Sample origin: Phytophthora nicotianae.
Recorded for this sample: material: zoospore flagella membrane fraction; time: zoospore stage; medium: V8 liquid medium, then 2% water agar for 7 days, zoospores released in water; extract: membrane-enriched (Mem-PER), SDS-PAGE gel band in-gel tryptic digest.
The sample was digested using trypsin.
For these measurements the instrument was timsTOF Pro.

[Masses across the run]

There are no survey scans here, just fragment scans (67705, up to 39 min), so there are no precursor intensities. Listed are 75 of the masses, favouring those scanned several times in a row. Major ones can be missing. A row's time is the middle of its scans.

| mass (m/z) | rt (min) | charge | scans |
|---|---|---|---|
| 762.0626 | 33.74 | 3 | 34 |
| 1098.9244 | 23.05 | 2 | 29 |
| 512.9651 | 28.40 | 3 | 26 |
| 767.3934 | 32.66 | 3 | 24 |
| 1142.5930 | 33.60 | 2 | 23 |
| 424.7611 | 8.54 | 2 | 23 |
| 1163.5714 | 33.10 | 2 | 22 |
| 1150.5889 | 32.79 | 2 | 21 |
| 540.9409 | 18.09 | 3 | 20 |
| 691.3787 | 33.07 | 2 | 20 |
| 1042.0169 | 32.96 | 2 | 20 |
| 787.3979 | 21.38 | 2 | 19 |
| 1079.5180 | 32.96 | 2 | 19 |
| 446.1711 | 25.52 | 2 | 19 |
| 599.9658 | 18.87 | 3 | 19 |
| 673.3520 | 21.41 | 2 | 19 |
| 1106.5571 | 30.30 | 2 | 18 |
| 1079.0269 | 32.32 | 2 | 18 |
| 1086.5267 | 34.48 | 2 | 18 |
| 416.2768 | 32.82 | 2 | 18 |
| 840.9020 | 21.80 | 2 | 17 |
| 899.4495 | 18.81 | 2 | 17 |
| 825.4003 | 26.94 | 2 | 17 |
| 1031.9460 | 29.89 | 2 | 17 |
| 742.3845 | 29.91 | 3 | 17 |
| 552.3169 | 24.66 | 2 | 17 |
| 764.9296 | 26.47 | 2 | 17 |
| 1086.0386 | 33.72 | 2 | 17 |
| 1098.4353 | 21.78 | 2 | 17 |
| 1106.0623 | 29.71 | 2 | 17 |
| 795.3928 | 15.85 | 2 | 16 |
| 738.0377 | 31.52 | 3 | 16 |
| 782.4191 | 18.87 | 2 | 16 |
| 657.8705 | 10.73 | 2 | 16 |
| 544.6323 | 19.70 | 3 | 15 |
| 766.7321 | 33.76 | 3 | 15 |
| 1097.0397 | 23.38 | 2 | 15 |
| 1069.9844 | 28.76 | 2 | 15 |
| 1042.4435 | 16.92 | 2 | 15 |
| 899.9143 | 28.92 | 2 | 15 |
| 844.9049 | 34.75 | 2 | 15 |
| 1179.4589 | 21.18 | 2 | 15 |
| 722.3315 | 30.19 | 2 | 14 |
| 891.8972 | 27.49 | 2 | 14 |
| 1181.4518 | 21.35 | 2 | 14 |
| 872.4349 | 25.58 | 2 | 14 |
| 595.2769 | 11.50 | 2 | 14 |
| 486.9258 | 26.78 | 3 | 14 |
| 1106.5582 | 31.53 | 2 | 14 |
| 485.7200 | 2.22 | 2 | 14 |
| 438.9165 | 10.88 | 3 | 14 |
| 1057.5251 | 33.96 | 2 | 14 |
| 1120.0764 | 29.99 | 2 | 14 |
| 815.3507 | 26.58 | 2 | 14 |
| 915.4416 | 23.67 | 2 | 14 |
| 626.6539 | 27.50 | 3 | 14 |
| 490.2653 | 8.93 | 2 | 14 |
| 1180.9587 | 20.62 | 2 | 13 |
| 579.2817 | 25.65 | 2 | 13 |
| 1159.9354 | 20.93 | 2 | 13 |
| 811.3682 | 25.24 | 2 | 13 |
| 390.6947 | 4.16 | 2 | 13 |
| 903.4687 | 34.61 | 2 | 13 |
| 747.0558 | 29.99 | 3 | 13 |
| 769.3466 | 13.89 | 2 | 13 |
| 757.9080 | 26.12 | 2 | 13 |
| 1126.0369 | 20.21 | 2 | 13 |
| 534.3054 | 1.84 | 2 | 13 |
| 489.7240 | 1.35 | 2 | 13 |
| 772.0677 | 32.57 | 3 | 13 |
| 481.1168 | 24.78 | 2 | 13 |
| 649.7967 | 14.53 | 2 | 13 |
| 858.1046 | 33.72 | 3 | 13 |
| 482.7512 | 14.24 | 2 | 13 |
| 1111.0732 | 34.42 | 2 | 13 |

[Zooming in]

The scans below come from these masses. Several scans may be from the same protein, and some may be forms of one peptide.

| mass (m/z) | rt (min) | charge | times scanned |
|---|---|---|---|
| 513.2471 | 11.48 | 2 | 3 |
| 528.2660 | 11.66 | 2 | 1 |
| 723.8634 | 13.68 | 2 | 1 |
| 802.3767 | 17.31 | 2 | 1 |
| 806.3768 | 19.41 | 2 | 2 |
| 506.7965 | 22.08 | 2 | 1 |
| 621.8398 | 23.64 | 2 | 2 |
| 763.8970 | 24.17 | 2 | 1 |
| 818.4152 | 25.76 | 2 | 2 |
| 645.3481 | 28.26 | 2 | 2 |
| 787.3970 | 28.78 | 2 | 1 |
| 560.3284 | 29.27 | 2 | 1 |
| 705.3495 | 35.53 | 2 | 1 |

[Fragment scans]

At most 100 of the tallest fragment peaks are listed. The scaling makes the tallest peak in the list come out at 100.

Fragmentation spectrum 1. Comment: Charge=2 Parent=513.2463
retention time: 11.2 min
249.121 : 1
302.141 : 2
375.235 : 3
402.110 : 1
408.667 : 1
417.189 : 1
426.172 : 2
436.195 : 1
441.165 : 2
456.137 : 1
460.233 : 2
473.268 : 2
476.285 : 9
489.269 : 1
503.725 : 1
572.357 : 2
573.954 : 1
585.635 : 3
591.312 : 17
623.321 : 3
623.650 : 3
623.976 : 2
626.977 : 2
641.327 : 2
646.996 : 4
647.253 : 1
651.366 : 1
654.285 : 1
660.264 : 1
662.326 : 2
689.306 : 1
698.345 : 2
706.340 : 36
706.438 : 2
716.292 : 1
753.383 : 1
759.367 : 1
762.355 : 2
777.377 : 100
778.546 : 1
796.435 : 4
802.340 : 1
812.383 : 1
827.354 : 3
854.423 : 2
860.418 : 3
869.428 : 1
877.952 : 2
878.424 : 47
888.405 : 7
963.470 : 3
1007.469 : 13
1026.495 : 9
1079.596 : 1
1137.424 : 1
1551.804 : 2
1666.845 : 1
Proposed sequence: FTADDTTVR
Reliability: confident
Source protein: Tubby C-terminal domain-containing protein (AM587_10000991, W2K1Z3)
Peak annotations: b2 (249.121); y3 (375.235); y4 (476.285); y5 (591.312); y6-NH3 (689.306); y6 (706.340); y7-H2O (759.367); y7 (777.377); y8-H2O (860.418); y8 (878.424)

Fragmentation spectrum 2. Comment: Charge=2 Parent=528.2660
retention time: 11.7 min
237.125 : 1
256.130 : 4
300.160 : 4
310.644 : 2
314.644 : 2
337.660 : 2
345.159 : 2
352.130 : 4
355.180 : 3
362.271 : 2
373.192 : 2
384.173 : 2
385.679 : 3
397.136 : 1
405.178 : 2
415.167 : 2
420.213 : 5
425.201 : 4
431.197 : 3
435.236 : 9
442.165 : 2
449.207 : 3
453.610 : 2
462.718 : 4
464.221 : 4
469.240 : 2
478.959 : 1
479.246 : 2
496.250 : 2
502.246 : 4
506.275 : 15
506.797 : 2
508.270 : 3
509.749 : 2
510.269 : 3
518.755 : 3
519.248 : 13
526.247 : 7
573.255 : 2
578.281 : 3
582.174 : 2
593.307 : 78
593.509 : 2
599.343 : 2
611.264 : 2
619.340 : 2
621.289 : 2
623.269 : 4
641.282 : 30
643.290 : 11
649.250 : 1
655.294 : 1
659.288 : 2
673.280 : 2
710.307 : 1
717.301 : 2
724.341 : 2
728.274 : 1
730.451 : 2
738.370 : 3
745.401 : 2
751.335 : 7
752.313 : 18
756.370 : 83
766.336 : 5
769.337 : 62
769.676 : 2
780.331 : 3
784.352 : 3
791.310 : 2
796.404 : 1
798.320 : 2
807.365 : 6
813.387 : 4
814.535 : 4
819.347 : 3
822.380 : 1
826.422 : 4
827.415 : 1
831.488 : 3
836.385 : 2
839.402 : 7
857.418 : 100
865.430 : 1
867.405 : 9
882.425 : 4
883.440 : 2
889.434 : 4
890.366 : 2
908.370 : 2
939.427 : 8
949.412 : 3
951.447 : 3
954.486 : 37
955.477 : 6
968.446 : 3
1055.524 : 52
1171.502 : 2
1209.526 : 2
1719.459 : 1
Proposed sequence: TPTYSAYPR
Reliability: confident
Source protein: Tubby C-terminal domain-containing protein (AM587_10000991, W2K1Z3)
Peak annotations: b3 (300.160); y3 (435.236); internal PTYS (449.207); y4 (506.275); y5 (593.307); b6 (621.289); y6 (756.370); b7-H2O (766.336); b7 (784.352); y7-H2O (839.402); y7 (857.418); parent (1055.524)
Likely co-fragmented peptide: DGLQDTDYK, 2+, precursor 527.74. Ions: y3 (425.201); y5 (641.282); y6 (769.337); y7 (882.425); b8 (908.370)

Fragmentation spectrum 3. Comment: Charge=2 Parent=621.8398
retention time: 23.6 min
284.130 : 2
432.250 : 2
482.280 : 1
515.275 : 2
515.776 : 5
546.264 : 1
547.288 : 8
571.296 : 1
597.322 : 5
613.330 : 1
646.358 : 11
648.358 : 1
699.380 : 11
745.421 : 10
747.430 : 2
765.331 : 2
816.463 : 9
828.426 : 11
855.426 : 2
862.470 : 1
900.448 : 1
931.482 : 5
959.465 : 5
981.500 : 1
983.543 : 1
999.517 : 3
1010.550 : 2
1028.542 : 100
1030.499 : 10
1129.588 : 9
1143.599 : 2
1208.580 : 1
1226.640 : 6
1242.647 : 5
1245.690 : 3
Proposed sequence: ITPDAVVDVGTR
Reliability: confident
Source protein: Tubby C-terminal domain-containing protein (AM587_10000991, W2K1Z3)
Peak annotations: y4 (432.250); y5 (547.288); b6 (597.322); parent-NH3(2+) (613.330); y6 (646.358); y7 (745.421); y8 (816.463); y9 (931.482); y10 (1028.542); y11 (1129.588)

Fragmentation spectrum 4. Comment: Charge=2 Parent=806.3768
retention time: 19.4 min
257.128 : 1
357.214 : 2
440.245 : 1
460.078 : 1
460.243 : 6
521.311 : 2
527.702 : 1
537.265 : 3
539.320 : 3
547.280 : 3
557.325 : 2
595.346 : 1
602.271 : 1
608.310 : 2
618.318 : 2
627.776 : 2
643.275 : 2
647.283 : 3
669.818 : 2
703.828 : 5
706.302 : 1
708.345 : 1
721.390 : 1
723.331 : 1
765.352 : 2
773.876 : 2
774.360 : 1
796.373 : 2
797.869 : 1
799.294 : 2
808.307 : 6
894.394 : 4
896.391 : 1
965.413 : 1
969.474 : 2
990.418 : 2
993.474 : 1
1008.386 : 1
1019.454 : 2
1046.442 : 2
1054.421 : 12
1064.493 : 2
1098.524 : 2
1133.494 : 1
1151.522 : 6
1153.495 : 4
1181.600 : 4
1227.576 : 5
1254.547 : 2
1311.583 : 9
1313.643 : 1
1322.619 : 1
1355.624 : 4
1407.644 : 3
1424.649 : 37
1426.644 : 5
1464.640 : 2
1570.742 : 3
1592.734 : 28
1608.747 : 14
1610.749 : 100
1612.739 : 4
Proposed sequence: NAAQEETM(ox)IAEFNK
Reliability: probable
Source protein: FYVE-type domain-containing protein (L914_18466, W2MDS6)
Peak annotations: b3 (257.128); y4 (537.265); y5 (608.310); b6 (643.275); y6 (721.390); parent-NH3(2+) (797.869); y8 (969.474); y9 (1098.524); y10 (1227.576); y11 (1355.624); y12 (1426.644)
Likely co-fragmented peptide: SVLGTVC(cam)EM(ox)ASPESK, 2+, precursor 805.88. Ions: b4 (357.214); y4 (460.243); y5 (547.280); y6 (618.318); y7 (765.352); y8 (894.394); y9 (1054.421); b11 (1151.522); y10 (1153.495); y11 (1254.547); y13 (1424.649); b14 (1464.640)

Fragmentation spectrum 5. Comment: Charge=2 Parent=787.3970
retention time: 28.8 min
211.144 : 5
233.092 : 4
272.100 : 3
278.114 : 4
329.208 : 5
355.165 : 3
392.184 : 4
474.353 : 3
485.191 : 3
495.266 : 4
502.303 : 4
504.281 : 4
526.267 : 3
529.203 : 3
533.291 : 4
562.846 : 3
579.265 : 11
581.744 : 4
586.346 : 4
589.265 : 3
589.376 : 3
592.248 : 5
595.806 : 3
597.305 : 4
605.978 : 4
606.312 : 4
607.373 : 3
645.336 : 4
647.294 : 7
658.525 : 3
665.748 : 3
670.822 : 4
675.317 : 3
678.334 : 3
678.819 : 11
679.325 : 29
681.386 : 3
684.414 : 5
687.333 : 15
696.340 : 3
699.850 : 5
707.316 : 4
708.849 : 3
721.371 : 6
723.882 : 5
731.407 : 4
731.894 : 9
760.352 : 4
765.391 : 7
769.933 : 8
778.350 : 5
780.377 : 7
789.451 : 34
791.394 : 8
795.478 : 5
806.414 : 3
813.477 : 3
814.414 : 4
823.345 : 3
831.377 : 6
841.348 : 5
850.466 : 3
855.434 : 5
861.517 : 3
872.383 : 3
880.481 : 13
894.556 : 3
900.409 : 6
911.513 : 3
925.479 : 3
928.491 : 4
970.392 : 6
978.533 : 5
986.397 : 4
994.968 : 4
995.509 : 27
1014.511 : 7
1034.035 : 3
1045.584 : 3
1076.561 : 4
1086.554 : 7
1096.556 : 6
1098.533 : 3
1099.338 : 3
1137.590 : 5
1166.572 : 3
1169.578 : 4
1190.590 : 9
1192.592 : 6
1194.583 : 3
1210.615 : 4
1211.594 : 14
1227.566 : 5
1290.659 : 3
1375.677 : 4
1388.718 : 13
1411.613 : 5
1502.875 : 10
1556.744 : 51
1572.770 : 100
Proposed sequence: SLYNTDEYNTLIK
Reliability: probable
Source protein: FYVE-type domain-containing protein (L914_18466, W2MDS6)
Peak annotations: y11-H2O(2+) (678.334); y11-NH3(2+) (678.819); y11(2+) (687.333); b7 (823.345); y7 (880.481); b8 (986.397); y8 (995.509); y9 (1096.556); y10-H2O (1192.592); y10 (1210.615)

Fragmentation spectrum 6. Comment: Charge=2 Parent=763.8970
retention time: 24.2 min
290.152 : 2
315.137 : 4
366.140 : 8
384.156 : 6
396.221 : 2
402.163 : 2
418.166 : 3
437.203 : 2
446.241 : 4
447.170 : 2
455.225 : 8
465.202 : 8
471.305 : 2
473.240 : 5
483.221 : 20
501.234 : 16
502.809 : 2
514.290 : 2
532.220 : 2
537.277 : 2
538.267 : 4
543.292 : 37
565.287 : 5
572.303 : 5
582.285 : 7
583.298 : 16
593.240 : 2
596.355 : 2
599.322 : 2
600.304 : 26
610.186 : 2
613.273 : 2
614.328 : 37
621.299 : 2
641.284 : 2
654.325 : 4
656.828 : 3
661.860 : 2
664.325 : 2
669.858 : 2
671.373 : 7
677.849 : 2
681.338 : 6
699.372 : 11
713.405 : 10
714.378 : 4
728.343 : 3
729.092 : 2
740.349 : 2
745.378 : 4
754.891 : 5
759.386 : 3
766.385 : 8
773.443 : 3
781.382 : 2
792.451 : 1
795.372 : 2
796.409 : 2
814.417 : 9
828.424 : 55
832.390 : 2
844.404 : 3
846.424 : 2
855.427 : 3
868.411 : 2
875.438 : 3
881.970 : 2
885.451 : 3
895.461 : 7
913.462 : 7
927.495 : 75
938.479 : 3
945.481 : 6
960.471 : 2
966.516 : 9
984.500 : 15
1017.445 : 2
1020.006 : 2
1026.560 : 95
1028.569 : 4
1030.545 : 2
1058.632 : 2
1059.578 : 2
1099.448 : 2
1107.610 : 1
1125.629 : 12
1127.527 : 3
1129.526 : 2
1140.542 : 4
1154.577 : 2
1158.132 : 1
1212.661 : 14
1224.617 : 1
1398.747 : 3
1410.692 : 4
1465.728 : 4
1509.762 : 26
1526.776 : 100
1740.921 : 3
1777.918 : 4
Proposed sequence: EGQSVVVDVAPGVDR
Reliability: confident
Source protein: Tubby C-terminal domain-containing protein (AM587_10000991, W2K1Z3)
Peak annotations: b4-H2O (384.156); b4 (402.163); y4 (446.241); a5 (473.240); b5-H2O (483.221); b5 (501.234); y5 (543.292); a6 (572.303); b6-H2O (582.285); b6 (600.304); y6 (614.328); y13-H2O(2+) (661.860); a7 (671.373); b7 (699.372); y7 (713.405); parent-H2O(2+) (754.891); y8 (828.424); b9-H2O (895.461); b9 (913.462); y9 (927.495); b10 (984.500); y10 (1026.560); y11-H2O (1107.610); y11 (1125.629); y12 (1212.661)

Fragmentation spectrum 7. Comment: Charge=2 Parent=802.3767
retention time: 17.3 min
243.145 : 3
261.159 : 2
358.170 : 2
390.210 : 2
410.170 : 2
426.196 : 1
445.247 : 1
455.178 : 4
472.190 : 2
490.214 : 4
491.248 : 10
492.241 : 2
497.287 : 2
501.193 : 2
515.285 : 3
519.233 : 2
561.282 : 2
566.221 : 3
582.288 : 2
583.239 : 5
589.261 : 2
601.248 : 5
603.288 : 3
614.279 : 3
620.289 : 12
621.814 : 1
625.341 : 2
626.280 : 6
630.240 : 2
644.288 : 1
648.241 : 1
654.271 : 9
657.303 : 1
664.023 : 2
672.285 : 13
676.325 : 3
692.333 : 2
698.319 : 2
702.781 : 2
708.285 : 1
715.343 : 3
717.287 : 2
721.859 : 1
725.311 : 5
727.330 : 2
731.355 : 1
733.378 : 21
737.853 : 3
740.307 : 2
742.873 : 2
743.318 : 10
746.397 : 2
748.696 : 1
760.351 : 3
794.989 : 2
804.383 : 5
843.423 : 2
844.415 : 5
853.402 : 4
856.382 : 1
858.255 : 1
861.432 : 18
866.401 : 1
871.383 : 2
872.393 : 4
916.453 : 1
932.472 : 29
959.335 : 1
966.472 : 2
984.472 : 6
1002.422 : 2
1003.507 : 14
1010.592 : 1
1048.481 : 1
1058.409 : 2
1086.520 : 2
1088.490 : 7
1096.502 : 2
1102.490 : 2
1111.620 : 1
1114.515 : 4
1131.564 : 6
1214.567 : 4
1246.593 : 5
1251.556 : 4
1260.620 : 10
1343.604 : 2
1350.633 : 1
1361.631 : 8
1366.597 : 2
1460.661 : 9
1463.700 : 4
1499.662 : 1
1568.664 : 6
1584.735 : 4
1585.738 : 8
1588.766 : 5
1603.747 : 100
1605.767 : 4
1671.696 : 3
Proposed sequence: ELDDQAAQLETENK
Reliability: confident
Source protein: FYVE-type domain-containing protein (L914_18466, W2MDS6)
Peak annotations: y2-H2O (243.145); y2 (261.159); b4-H2O (455.178); y4 (491.248); b5-H2O (583.239); b5 (601.248); y5 (620.289); a6 (644.288); b6-H2O (654.271); b6 (672.285); b7-H2O (725.311); y6 (733.378); y13(2+) (737.853); b7 (743.318); y7-H2O (843.423); y7-NH3 (844.415); y7 (861.432); b8 (871.383); y8 (932.472); b9-H2O (966.472); b9 (984.472); y9 (1003.507); y10 (1131.564); b11 (1214.567); y11 (1246.593); b12 (1343.604); y12 (1361.631); parent (1603.747)

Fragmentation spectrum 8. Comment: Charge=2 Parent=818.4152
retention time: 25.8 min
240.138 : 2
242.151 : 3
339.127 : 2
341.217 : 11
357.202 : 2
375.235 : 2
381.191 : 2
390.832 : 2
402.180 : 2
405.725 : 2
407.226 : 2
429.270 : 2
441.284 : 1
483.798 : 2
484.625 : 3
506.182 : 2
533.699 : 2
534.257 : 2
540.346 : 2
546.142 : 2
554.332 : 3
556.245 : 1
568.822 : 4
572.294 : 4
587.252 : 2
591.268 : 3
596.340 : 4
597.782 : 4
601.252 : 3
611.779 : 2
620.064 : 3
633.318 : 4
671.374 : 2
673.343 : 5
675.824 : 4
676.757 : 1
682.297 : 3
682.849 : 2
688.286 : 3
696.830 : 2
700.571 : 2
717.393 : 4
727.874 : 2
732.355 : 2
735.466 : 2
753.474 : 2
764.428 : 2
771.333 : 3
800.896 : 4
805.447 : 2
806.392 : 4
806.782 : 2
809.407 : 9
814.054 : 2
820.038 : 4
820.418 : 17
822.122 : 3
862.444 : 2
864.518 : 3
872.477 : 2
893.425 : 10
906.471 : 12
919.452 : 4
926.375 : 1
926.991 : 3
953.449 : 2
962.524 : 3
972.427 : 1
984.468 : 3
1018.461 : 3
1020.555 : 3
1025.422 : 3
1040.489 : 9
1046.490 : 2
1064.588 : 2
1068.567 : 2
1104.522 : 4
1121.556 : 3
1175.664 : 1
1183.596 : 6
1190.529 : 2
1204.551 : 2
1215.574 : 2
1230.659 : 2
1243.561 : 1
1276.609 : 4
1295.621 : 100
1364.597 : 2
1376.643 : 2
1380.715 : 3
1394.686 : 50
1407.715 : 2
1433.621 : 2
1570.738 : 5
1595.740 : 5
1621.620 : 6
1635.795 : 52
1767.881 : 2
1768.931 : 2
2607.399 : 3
Proposed sequence: IQVPASFGYGNAQQR
Reliability: likely
Source protein: FYVE-type domain-containing protein (L914_18466, W2MDS6), if the peptide is right
Peak annotations: b2 (242.151); b3 (341.217); y11-NH3(2+) (591.268); b6 (596.340); y6 (673.343); parent-H2O(2+) (809.407); y8 (893.425); y9 (1040.489); y12 (1295.621); y13 (1394.686)

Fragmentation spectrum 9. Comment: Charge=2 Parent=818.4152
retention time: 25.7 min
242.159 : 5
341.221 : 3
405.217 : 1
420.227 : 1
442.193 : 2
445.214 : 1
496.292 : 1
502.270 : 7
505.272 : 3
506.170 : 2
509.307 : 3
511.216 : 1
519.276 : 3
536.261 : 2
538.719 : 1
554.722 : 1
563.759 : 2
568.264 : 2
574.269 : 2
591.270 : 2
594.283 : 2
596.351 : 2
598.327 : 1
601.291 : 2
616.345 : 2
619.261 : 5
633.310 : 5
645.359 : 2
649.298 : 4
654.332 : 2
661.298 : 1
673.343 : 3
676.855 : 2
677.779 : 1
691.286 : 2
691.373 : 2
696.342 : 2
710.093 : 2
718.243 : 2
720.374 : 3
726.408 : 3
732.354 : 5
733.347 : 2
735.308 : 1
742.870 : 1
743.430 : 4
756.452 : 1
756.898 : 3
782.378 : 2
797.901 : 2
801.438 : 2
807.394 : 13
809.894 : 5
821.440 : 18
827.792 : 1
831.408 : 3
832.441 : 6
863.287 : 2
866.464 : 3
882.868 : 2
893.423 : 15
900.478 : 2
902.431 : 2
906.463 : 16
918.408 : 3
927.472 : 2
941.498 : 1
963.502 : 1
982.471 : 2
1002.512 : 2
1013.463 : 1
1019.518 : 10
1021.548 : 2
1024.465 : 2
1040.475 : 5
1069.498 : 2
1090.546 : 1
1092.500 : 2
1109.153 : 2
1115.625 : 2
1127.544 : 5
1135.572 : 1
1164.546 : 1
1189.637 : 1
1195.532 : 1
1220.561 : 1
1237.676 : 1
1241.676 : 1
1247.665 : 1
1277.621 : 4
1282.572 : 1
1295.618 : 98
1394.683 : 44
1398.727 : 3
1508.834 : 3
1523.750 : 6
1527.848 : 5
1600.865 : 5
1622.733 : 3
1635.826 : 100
Proposed sequence: IQVPASFGYGNAQQR
Reliability: confident
Source protein: FYVE-type domain-containing protein (L914_18466, W2MDS6)
Peak annotations: b3 (341.221); y4 (502.270); b5 (509.307); y11-NH3(2+) (591.270); b6 (596.351); y6 (673.343); parent-NH3(2+) (809.894); y8 (893.423); b9 (963.502); b10-H2O (1002.512); y9 (1040.475); y10 (1127.544); y12-H2O (1277.621); y12 (1295.618); y13 (1394.683); parent (1635.826)
Likely co-fragmented peptide: VMC(cam)DLIVSSNTSGVR, 2+, precursor 819.40. Ions: b5 (619.261); y8 (807.394); b7 (831.408); y9 (906.463); y12 (1247.665)

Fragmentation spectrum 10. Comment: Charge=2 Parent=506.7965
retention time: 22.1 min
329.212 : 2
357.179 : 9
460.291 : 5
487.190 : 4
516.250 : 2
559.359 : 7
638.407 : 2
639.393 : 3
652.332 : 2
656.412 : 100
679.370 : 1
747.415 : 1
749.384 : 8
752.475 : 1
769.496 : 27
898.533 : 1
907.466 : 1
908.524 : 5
Proposed sequence: NELPVATLR
Reliability: confident
Source protein: Tubby C-terminal domain-containing protein (AM587_10000991, W2K1Z3)
Peak annotations: b3 (357.179); y4 (460.291); y5 (559.359); y6-H2O (638.407); y6 (656.412); y7-NH3 (752.475); y7 (769.496); y8 (898.533)

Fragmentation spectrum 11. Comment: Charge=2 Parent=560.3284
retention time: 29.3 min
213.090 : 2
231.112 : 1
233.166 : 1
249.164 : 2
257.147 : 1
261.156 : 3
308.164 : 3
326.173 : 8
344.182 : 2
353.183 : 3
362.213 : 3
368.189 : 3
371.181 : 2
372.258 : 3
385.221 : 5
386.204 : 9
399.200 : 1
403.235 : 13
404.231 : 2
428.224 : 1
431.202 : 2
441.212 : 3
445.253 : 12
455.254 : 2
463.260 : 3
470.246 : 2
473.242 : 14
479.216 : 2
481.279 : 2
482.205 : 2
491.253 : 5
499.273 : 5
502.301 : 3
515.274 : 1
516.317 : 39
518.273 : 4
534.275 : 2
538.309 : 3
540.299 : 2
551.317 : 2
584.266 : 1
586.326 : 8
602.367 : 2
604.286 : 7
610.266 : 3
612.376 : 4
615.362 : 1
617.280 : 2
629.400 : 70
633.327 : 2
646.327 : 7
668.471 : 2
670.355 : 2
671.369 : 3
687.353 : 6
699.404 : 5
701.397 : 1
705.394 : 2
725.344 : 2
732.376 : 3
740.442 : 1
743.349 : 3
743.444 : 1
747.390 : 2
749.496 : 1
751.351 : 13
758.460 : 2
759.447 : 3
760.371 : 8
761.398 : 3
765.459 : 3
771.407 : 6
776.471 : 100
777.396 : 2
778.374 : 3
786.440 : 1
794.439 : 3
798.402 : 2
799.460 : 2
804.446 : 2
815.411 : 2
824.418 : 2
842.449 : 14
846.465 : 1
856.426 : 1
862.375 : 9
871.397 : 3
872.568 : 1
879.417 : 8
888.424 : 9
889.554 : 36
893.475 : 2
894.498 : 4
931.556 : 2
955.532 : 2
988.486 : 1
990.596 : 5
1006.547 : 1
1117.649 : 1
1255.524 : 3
Proposed sequence: ETLFLIQQK
Reliability: confident
Source protein: Tubby C-terminal domain-containing protein (AM587_10000991, W2K1Z3)
Peak annotations: b2-H2O (213.090); b3-H2O (326.173); b3 (344.182); y3-H2O (385.221); y3-NH3 (386.204); y3 (403.235); a4 (463.260); b4-H2O (473.242); b4 (491.253); internal FLIQ (502.301); y4 (516.317); parent-H2O(2+) (551.317); b5-H2O (586.326); y5-NH3 (612.376); y5 (629.400); b6-H2O (699.404); y6-NH3 (759.447); y6 (776.471); y7 (889.554); b8-H2O (955.532); y8 (990.596)

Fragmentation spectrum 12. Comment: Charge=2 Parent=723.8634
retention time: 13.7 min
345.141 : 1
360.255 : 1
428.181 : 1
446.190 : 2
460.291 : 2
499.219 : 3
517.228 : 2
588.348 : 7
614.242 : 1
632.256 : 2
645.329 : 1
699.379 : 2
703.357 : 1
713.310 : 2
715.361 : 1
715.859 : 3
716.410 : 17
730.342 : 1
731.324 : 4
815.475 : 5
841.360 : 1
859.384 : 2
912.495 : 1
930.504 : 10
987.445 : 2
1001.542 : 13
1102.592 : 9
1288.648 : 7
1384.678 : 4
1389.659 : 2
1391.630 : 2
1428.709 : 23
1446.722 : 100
Proposed sequence: GTGETADVQQTIAR
Reliability: confident
Source protein: Tubby C-terminal domain-containing protein (AM587_10000991, W2K1Z3)
Peak annotations: b4 (345.141); b5-H2O (428.181); b5 (446.190); y4 (460.291); b6-H2O (499.219); b6 (517.228); y5 (588.348); b7-H2O (614.242); b7 (632.256); y6-NH3 (699.379); b8-H2O (713.310); parent-NH3(2+) (715.361); y6 (716.410); b8 (731.324); y7 (815.475); b9 (859.384); y8-H2O (912.495); y8 (930.504); b10 (987.445); y9 (1001.542); y10 (1102.592); y12 (1288.648); parent (1446.722)

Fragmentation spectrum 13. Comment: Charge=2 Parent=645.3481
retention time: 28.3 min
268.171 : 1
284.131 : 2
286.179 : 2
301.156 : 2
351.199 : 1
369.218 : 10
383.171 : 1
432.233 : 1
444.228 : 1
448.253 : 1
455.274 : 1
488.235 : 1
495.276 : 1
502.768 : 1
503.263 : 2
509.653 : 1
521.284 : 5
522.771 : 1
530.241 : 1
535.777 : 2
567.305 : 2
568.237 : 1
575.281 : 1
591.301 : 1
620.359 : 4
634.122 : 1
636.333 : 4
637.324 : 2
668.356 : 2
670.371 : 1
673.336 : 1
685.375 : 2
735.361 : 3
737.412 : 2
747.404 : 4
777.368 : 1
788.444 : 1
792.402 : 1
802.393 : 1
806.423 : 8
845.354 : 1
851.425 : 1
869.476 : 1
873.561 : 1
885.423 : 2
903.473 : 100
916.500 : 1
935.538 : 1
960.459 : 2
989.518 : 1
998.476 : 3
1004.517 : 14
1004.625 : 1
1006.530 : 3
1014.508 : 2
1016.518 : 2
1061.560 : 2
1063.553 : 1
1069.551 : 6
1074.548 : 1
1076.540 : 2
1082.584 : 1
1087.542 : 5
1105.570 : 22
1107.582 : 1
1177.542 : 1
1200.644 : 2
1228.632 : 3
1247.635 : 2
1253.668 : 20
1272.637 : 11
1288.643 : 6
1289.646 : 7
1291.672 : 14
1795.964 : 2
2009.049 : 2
Proposed sequence: AITTPADVFAQR
Reliability: confident
Source protein: FYVE-type domain-containing protein (L914_18466, W2MDS6)
Peak annotations: b3-H2O (268.171); b3 (286.179); b4-H2O (369.218); y9(2+) (502.768); y4 (521.284); y5 (620.359); parent-H2O(2+) (636.333); y7 (806.423); y8 (903.473); b9 (916.500); y9 (1004.517); y10-H2O (1087.542); y10 (1105.570); y11-H2O (1200.644)

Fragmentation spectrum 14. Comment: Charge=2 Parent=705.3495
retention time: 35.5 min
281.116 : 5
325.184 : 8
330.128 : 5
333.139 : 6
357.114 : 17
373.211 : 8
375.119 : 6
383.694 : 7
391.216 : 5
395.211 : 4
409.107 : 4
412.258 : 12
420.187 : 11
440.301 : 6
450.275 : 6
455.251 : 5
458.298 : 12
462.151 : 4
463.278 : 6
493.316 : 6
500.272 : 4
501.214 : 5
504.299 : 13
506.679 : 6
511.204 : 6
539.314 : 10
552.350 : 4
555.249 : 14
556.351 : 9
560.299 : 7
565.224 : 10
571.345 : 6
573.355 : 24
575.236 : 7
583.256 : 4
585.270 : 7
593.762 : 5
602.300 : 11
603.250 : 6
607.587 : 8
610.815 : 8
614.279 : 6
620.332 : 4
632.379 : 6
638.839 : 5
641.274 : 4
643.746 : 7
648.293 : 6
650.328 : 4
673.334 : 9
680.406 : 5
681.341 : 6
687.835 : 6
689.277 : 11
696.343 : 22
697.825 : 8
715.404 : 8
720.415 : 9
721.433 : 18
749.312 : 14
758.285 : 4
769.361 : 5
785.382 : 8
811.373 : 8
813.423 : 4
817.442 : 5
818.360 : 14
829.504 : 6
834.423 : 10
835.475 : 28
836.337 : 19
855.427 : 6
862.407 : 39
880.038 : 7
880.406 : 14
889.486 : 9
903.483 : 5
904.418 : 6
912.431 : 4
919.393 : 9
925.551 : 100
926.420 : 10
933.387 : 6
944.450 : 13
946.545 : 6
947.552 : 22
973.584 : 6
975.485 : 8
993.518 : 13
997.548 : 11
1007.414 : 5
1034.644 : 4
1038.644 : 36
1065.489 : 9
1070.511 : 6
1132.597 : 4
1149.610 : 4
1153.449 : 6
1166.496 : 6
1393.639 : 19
Proposed sequence: DGSDSLNFWLVR with an M+1 precursor
Reliability: likely
Source protein: Tubby C-terminal domain-containing protein (AM587_10000991, W2K1Z3), if the peptide is right
Peak annotations: b4 (375.119); b5 (462.151); y4 (573.355); b6 (575.236); b7 (689.277); parent-NH3(2+) (696.343); y5 (720.415); y6-NH3 (817.442); b8 (836.337); y7 (947.552); y9-NH3 (1132.597); y9 (1149.610)

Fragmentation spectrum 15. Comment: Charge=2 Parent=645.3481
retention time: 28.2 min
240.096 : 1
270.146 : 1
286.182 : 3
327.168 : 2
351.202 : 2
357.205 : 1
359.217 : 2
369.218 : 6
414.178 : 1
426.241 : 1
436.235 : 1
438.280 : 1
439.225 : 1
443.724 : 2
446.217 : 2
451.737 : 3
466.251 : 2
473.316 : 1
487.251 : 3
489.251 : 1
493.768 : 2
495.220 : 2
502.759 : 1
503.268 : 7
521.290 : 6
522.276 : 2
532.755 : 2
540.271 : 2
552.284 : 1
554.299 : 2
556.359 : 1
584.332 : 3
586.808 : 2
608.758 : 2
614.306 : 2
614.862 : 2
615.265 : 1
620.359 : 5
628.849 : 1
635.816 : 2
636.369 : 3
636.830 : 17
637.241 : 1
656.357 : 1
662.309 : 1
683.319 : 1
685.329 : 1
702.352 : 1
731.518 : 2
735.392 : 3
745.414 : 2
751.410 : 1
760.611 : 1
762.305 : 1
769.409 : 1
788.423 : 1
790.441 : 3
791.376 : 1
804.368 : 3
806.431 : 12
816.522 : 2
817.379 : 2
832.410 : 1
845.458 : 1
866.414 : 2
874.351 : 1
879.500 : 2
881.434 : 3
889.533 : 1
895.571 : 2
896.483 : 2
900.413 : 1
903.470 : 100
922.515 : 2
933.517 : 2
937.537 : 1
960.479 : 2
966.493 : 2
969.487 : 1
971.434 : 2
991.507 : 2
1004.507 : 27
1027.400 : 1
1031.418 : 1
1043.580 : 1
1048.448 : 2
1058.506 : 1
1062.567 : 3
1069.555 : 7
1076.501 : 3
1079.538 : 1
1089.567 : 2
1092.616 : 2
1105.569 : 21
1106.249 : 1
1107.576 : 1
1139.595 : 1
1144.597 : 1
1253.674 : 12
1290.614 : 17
The same precursor as scan 13 and at about the same time. Recurring here: scan 13's y4, y5, y7, y8, y9, y9(2+) and y10.
Proposed sequence: AITTPADVFAQR
Reliability: confident
Source protein: FYVE-type domain-containing protein (L914_18466, W2MDS6)
Peak annotations: internal TPA (270.146); b4-H2O (369.218); y8-NH3(2+) (443.724); y9(2+) (502.759); y4 (521.290); y5 (620.359); parent-NH3(2+) (636.830); y6 (735.392); b8-H2O (751.410); b8 (769.409); y7 (806.431); y8 (903.470); b10-H2O (969.487); y9 (1004.507); y10 (1105.569)

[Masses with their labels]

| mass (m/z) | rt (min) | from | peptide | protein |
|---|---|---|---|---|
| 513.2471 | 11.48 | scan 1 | FTADDTTVR | Tubby C-terminal domain-containing protein (W2K1Z3) |
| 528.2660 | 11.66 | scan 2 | TPTYSAYPR | Tubby C-terminal domain-containing protein (W2K1Z3) |
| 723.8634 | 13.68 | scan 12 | GTGETADVQQTIAR | Tubby C-terminal domain-containing protein (W2K1Z3) |
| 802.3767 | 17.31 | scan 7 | ELDDQAAQLETENK | FYVE-type domain-containing protein (W2MDS6) |
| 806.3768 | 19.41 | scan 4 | NAAQEETM(ox)IAEFNK | FYVE-type domain-containing protein (W2MDS6) |
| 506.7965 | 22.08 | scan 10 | NELPVATLR | Tubby C-terminal domain-containing protein (W2K1Z3) |
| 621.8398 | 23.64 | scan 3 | ITPDAVVDVGTR | Tubby C-terminal domain-containing protein (W2K1Z3) |
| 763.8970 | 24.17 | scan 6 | EGQSVVVDVAPGVDR | Tubby C-terminal domain-containing protein (W2K1Z3) |
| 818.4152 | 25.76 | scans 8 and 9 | IQVPASFGYGNAQQR | FYVE-type domain-containing protein (W2MDS6) |
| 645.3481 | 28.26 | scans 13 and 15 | AITTPADVFAQR | FYVE-type domain-containing protein (W2MDS6) |
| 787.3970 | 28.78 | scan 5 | SLYNTDEYNTLIK | FYVE-type domain-containing protein (W2MDS6) |
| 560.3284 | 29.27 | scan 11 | ETLFLIQQK | Tubby C-terminal domain-containing protein (W2K1Z3) |
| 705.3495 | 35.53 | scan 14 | DGSDSLNFWLVR with an M+1 precursor (uncertain) | Tubby C-terminal domain-containing protein (W2K1Z3), if the peptide is right |

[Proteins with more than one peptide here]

- Scans 1, 2, 3, 6, 10, 11 and 12: 7 peptides of Tubby C-terminal domain-containing protein (AM587_10000991, W2K1Z3). These scans cover residues 37-57, 72-80, 87-95, 107-115, 148-161 and 173-187 of its 209 residues. Scan 14 may belong here too.
- Scans 4, 5, 7, 9, 13 and 15: 5 peptides of FYVE-type domain-containing protein (L914_18466, W2MDS6). These scans cover residues 262-276, 289-300, 612-624, 1062-1075 and 1097-1110 of its 1703 residues. Scan 8 may belong here too.